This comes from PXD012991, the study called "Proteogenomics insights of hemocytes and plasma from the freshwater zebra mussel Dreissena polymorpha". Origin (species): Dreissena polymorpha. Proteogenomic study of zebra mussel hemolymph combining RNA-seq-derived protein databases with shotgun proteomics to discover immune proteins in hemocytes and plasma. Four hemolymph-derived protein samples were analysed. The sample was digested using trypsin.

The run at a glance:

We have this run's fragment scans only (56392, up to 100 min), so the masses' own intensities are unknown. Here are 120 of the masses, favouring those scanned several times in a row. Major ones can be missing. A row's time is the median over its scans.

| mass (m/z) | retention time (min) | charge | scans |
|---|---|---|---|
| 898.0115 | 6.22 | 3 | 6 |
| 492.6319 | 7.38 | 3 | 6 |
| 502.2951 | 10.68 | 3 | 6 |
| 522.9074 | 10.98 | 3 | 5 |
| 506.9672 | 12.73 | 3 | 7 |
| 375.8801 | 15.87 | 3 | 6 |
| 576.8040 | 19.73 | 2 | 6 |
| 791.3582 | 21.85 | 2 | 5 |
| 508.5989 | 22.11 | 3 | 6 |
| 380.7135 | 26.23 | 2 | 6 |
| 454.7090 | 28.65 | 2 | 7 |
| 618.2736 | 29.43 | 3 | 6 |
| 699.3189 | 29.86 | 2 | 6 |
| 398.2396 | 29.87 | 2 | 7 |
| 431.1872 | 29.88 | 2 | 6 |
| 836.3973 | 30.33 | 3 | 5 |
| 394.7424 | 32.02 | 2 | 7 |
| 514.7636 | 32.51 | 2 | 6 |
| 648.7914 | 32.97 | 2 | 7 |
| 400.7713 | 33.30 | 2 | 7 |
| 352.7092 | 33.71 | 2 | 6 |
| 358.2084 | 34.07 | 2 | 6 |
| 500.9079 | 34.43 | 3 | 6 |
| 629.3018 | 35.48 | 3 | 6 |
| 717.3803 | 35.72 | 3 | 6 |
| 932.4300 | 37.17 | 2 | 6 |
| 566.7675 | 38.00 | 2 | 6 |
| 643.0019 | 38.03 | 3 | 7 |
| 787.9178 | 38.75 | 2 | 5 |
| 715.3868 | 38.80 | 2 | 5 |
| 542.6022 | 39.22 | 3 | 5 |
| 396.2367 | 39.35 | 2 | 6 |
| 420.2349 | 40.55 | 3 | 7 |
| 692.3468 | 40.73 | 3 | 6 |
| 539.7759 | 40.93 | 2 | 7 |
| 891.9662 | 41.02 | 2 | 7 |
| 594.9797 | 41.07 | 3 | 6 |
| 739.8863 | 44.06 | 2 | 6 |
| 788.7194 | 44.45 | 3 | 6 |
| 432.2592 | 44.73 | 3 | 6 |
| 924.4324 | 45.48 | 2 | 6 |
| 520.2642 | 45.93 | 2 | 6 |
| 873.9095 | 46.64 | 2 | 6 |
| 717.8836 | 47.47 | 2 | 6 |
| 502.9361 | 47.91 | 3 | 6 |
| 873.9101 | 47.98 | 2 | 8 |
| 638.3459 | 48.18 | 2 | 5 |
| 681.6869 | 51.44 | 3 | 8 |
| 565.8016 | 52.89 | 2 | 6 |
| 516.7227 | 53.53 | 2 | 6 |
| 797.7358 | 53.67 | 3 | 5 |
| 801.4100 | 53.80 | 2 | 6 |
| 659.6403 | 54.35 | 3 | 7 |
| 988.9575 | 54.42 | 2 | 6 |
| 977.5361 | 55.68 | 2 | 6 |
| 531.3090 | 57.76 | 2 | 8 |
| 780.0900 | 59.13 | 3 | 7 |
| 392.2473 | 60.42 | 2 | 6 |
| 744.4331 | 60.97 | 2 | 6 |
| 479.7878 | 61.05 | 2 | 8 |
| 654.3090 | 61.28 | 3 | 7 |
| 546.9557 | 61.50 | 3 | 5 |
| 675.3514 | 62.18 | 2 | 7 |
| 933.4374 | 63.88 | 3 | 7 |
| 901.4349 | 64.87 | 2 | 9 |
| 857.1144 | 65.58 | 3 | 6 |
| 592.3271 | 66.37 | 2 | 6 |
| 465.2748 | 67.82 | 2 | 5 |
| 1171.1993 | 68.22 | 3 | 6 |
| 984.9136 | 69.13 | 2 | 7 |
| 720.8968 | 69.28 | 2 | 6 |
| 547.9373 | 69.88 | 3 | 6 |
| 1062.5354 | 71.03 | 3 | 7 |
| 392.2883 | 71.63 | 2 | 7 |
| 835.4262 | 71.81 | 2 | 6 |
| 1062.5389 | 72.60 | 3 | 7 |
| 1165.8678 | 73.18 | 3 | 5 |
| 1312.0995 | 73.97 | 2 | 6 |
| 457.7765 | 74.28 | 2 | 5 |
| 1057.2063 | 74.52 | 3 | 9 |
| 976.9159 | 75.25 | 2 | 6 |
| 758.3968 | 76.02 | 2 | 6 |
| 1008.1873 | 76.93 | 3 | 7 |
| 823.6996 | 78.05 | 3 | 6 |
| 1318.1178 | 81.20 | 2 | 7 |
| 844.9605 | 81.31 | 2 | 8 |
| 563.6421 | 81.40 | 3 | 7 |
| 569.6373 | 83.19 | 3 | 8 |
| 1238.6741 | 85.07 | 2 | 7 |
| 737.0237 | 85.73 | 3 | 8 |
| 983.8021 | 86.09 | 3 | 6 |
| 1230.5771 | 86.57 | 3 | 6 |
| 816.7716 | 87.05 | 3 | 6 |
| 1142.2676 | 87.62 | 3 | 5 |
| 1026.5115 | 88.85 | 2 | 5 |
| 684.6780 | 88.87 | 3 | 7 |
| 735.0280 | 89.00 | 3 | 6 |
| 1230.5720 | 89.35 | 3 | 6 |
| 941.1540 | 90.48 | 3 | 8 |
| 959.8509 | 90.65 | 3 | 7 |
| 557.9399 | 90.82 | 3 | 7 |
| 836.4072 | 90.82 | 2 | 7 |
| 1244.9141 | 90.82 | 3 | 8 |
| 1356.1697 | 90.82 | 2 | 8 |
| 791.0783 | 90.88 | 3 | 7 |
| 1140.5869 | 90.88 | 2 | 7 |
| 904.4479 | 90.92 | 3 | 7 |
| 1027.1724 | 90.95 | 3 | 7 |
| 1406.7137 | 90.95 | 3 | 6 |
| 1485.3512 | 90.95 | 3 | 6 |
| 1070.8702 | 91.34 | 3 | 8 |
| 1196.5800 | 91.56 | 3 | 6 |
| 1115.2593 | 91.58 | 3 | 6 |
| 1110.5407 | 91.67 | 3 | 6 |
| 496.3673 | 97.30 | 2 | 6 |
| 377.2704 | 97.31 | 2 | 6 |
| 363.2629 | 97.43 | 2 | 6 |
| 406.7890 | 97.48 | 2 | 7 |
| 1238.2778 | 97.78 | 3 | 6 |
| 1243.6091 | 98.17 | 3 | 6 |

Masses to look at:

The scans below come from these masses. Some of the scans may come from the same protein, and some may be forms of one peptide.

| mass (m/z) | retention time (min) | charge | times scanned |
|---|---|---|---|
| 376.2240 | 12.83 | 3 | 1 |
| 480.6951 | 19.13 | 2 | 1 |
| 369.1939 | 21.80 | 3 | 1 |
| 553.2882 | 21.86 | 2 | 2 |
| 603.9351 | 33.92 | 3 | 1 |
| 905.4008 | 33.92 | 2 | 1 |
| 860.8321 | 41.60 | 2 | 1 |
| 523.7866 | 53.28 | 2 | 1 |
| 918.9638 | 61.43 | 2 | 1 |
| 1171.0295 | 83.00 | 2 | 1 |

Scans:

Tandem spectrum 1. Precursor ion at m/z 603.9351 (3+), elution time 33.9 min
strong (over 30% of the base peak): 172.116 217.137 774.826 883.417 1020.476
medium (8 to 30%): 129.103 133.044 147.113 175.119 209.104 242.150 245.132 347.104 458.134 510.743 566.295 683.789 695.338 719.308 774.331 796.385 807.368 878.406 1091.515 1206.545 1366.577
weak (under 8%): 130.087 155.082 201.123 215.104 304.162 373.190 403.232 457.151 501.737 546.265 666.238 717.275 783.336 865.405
Top candidate: MLQAC[+57.0215]DAHSTEYVER
Estimated confidence: confident
Protein: Eukaryotic translation initiation factor 3 subunit C (DPMN_006469, A0A9D4MRZ6)
Peak assignments: 217.137 (a2) | 883.417 (y7) | 1020.476 (y8) | 774.826 (y13-17^2) | 175.119 (y1) | 796.385 (y6) | 719.308 (y12^2) | 566.295 (y4) | 510.743 (y8^2) | 774.331 (y13-18^2) | 683.789 (y11^2) | 1091.515 (y9) | 245.132 (b2) | 1206.545 (y10) | 695.338 (y5) | 1366.577 (y11) | 347.104 (internal-AC[+57.0215]D) | 209.104 (internal-AH) | 242.150 (internal-LQ) | 133.044 (C(cam) immonium) | 501.737 (y8-18^2) | 546.265 (y9^2) | 373.190 (b3) | 783.336 (y13^2) | 865.405 (y7-18) | 304.162 (y2) | 403.232 (y3)

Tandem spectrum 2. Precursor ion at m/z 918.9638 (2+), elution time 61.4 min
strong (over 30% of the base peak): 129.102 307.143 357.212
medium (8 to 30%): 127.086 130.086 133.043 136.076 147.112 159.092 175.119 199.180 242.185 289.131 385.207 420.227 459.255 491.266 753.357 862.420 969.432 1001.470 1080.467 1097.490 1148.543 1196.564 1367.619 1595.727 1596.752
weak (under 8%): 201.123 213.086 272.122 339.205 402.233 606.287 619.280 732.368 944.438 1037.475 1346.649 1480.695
Top candidate: IKDLGNVQSEFDALC[+57.0215]K
Estimated confidence: confident
Protein: Eukaryotic translation initiation factor 3 subunit C (DPMN_006469, A0A9D4MRZ6)
Peak assignments: 129.102 (y1-18) | 307.143 (y2) | 357.212 (b3) | 491.266 (y4) | 1595.727 (y14) | 969.432 (y8) | 1097.490 (y9) | 1367.619 (y12) | 1196.564 (y10) | 1080.467 (y9-17) | 242.185 (b2) | 147.112 (y1) | 133.043 (C(cam) immonium) | 420.227 (y3) | 130.086 (y1-17) | 753.357 (y6) | 862.420 (y15^2) | 289.131 (y2-18) | 1346.649 (b12) | 606.287 (y5) | 339.205 (b3-18) | 1480.695 (y13)

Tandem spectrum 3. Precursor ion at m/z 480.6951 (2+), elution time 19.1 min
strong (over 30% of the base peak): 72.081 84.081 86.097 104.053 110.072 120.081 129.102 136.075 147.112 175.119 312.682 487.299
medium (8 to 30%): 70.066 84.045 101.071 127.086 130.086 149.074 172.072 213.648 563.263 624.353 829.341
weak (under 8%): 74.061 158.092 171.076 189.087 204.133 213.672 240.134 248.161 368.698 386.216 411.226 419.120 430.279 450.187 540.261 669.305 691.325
Top candidate: MC[+57.0215]EEYTK
Estimated confidence: confident
Protein: Eukaryotic translation initiation factor 3 subunit C (DPMN_006469, A0A9D4MRZ6)
Peak assignments: 129.102 (y1-18) | 84.081 (K-17 immonium) | 104.053 (M immonium) | 136.075 (Y immonium) | 147.112 (y1) | 130.086 (y1-17) | 84.045 (E-18 immonium) | 829.341 (y6) | 669.305 (y5) | 248.161 (y2) | 74.061 (T immonium) | 411.226 (y3) | 540.261 (y4)

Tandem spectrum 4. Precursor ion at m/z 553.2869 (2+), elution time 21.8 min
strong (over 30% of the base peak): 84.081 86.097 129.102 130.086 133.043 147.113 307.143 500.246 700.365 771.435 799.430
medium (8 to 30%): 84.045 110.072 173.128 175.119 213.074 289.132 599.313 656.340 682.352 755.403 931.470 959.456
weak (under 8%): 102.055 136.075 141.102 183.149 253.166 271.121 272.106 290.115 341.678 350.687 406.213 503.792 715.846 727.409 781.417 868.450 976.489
Top candidate: LRDDVTVC[+57.0215]K
Estimated confidence: confident
Protein: Eukaryotic translation initiation factor 3 subunit C (DPMN_006469, A0A9D4MRZ6)
Peak assignments: 129.102 (y1-18) | 84.081 (K-17 immonium) | 307.143 (y2) | 700.365 (b6) | 771.435 (a7) | 799.430 (b7) | 133.043 (C(cam) immonium) | 147.113 (y1) | 130.086 (y1-17) | 86.097 (L/I immonium) | 500.246 (b4) | 682.352 (b6-18) | 599.313 (b5) | 289.132 (y2-18) | 959.456 (b8) | 931.470 (a8) | 290.115 (y2-17) | 253.166 (b2-17) | 406.213 (y3) | 781.417 (b7-18) | 350.687 (b6^2) | 341.678 (b6-18^2)

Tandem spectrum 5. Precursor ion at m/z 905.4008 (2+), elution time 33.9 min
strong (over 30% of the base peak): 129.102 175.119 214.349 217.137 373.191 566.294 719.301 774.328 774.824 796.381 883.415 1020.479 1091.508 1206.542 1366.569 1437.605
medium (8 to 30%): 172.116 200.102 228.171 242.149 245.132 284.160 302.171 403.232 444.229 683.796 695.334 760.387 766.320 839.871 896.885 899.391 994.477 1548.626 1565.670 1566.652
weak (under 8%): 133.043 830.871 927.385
Same neutral mass as scan 1, at another charge and at about the same time. The peaks in common include scan 1's y6, y7, y8, y9, y10, y11, y11^2 and y12^2.
Top candidate: MLQAC[+57.0215]DAHSTEYVER
Estimated confidence: confident
Protein: Eukaryotic translation initiation factor 3 subunit C (DPMN_006469, A0A9D4MRZ6)
Peak assignments: 883.415 (y7) | 1020.479 (y8) | 1437.605 (y12) | 1091.508 (y9) | 217.137 (a2) | 1366.569 (y11) | 1206.542 (y10) | 566.294 (y4) | 373.191 (b3) | 774.824 (y13-17^2) | 175.119 (y1) | 774.328 (y13-18^2) | 796.381 (y6) | 719.301 (y12^2) | 245.132 (b2) | 444.229 (b4) | 695.334 (y5) | 1565.670 (y13) | 1548.626 (y13-17) | 200.102 (internal-QA) | 242.149 (internal-LQ) | 899.391 (a8) | 839.871 (y14^2) | 896.885 (precursor-17^2) | 403.232 (y3) | 683.796 (y11^2) | 927.385 (b8) | 830.871 (y14-18^2) | 133.043 (C(cam) immonium)

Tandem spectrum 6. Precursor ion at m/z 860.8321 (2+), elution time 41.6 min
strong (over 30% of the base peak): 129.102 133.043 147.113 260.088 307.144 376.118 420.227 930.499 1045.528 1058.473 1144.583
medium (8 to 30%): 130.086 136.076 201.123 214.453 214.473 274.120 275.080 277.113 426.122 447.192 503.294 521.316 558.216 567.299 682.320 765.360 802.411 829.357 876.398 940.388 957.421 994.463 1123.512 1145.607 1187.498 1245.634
Top candidate: SGDC[+57.0215]NETQM[+15.9949]DFLC[+57.0215]K
Estimated confidence: confident
Protein: Eukaryotic translation initiation factor 3 subunit C (DPMN_006469, A0A9D4MRZ6)
Peak assignments: 307.144 (y2) | 129.102 (y1-18) | 1058.473 (y8) | 420.227 (y3) | 133.043 (C(cam) immonium) | 147.113 (y1) | 260.088 (b3) | 994.463 (y8-64) | 567.299 (y4) | 682.320 (y5) | 765.360 (y6-64) | 829.357 (y6) | 1187.498 (y9) | 940.388 (y7-17) | 957.421 (y7) | 130.086 (y1-17) | 1123.512 (y9-64)

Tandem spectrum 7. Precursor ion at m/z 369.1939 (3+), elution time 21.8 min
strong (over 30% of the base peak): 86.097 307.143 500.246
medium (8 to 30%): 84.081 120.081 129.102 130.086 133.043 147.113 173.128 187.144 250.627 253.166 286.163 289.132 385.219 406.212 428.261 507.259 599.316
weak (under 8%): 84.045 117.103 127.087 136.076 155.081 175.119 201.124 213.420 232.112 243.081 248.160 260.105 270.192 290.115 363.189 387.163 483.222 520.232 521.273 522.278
Same neutral mass as scan 4, in a different charge state and at about the same time. Shared peaks include scan 4's b4, b5, y1, y2 and y3.
Top candidate: LRDDVTVC[+57.0215]K
Estimated confidence: confident
Protein: Eukaryotic translation initiation factor 3 subunit C (DPMN_006469, A0A9D4MRZ6)
Peak assignments: 500.246 (b4) | 307.143 (y2) | 86.097 (L/I immonium) | 129.102 (y1-18) | 84.081 (K-17 immonium) | 507.259 (y4) | 406.212 (y3) | 173.128 (internal-VT-28) | 147.113 (y1) | 133.043 (C(cam) immonium) | 599.316 (b5) | 250.627 (b4^2) | 253.166 (b2-17) | 289.132 (y2-18) | 385.219 (b3) | 130.086 (y1-17) | 127.087 (b2-17^2) | 290.115 (y2-17) | 387.163 (internal-RDD) | 260.105 (internal-VC[+57.0215]) | 270.192 (b2) | 201.124 (internal-VT) | 363.189 (precursor-18^3) | 232.112 (internal-VC[+57.0215]-28) | 483.222 (b4-17)

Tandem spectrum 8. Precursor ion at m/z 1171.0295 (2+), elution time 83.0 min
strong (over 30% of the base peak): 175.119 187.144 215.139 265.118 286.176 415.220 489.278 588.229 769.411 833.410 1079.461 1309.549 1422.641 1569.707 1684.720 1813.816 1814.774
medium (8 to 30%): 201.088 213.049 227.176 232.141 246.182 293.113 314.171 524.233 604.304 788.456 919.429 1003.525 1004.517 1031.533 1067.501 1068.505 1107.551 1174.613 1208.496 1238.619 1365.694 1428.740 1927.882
Top candidate: TLAELEDFITEC[+57.0215]WEDKEGR
Estimated confidence: probable
Protein: Eukaryotic translation initiation factor 3 subunit C (DPMN_006469, A0A9D4MRZ6)
Peak assignments: 1309.549 (y10) | 215.139 (b2) | 1422.641 (b12) | 489.278 (y4) | 1569.707 (y12) | 1684.720 (y13) | 187.144 (a2) | 415.220 (b4) | 175.119 (y1) | 1079.461 (y8) | 286.176 (b3) | 919.429 (b8) | 1208.496 (y9) | 232.141 (y2) | 201.088 (internal-AE) | 314.171 (internal-LAE) | 604.304 (y5)

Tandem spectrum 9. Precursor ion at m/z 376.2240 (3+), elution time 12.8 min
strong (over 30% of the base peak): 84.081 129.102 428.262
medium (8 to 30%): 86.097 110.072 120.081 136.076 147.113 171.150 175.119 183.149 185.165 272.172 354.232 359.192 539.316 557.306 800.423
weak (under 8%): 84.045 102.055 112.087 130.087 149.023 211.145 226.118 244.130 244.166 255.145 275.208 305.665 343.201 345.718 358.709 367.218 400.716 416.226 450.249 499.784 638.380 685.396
Top candidate: KVVDKEGVPR
Estimated confidence: confident
Protein: Eukaryotic translation initiation factor 3 subunit C (DPMN_006469, A0A9D4MRZ6)
Peak assignments: 84.081 (K-17 immonium) | 428.262 (y4) | 272.172 (y2) | 557.306 (y5) | 175.119 (y1) | 800.423 (y7) | 343.201 (y6^2) | 255.145 (y2-17) | 499.784 (y9^2) | 685.396 (y6) | 211.145 (b2-17) | 400.716 (y7^2) | 84.045 (E-18 immonium) | 112.087 (R-17 immonium) | 450.249 (y8^2) | 102.055 (E immonium)

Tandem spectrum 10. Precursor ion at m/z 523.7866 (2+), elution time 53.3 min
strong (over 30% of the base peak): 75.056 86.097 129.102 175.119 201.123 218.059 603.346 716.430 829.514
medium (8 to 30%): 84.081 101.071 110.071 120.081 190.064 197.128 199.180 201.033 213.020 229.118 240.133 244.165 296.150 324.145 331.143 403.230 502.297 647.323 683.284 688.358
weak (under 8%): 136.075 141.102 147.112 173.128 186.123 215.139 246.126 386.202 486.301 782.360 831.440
Top candidate: GC[+57.0215]ILTVVER
Estimated confidence: confident
Protein: Eukaryotic translation initiation factor 3 subunit C (DPMN_006469, A0A9D4MRZ6)
Peak assignments: 86.097 (L/I immonium) | 218.059 (b2) | 716.430 (y6) | 603.346 (y5) | 829.514 (y7) | 201.123 (internal-TV) | 175.119 (y1) | 502.297 (y4) | 190.064 (a2) | 331.143 (b3) | 403.230 (y3) | 197.128 (internal-LT-18) | 229.118 (internal-VE) | 173.128 (internal-TV-28) | 386.202 (y3-17) | 215.139 (internal-LT)

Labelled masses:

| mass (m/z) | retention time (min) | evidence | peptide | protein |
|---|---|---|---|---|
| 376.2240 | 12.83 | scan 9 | KVVDKEGVPR | Eukaryotic translation initiation factor 3 subunit C (A0A9D4MRZ6) |
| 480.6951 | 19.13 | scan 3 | MC[+57.0215]EEYTK | Eukaryotic translation initiation factor 3 subunit C (A0A9D4MRZ6) |
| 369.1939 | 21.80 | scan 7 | LRDDVTVC[+57.0215]K | Eukaryotic translation initiation factor 3 subunit C (A0A9D4MRZ6) |
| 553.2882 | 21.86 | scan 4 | LRDDVTVC[+57.0215]K | Eukaryotic translation initiation factor 3 subunit C (A0A9D4MRZ6) |
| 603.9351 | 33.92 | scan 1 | MLQAC[+57.0215]DAHSTEYVER | Eukaryotic translation initiation factor 3 subunit C (A0A9D4MRZ6) |
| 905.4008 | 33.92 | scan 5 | MLQAC[+57.0215]DAHSTEYVER | Eukaryotic translation initiation factor 3 subunit C (A0A9D4MRZ6) |
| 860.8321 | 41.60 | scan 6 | SGDC[+57.0215]NETQM[+15.9949]DFLC[+57.0215]K | Eukaryotic translation initiation factor 3 subunit C (A0A9D4MRZ6) |
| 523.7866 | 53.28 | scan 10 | GC[+57.0215]ILTVVER | Eukaryotic translation initiation factor 3 subunit C (A0A9D4MRZ6) |
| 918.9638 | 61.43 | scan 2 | IKDLGNVQSEFDALC[+57.0215]K | Eukaryotic translation initiation factor 3 subunit C (A0A9D4MRZ6) |
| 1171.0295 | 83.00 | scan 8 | TLAELEDFITEC[+57.0215]WEDKEGR | Eukaryotic translation initiation factor 3 subunit C (A0A9D4MRZ6) |

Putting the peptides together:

- Scans 1, 2, 3, 4, 5, 6, 7, 8, 9 and 10: 8 peptides of Eukaryotic translation initiation factor 3 subunit C (DPMN_006469, A0A9D4MRZ6). These scans cover residues 122-137, 144-153, 158-176, 471-510 and 543-556 of its 924 residues.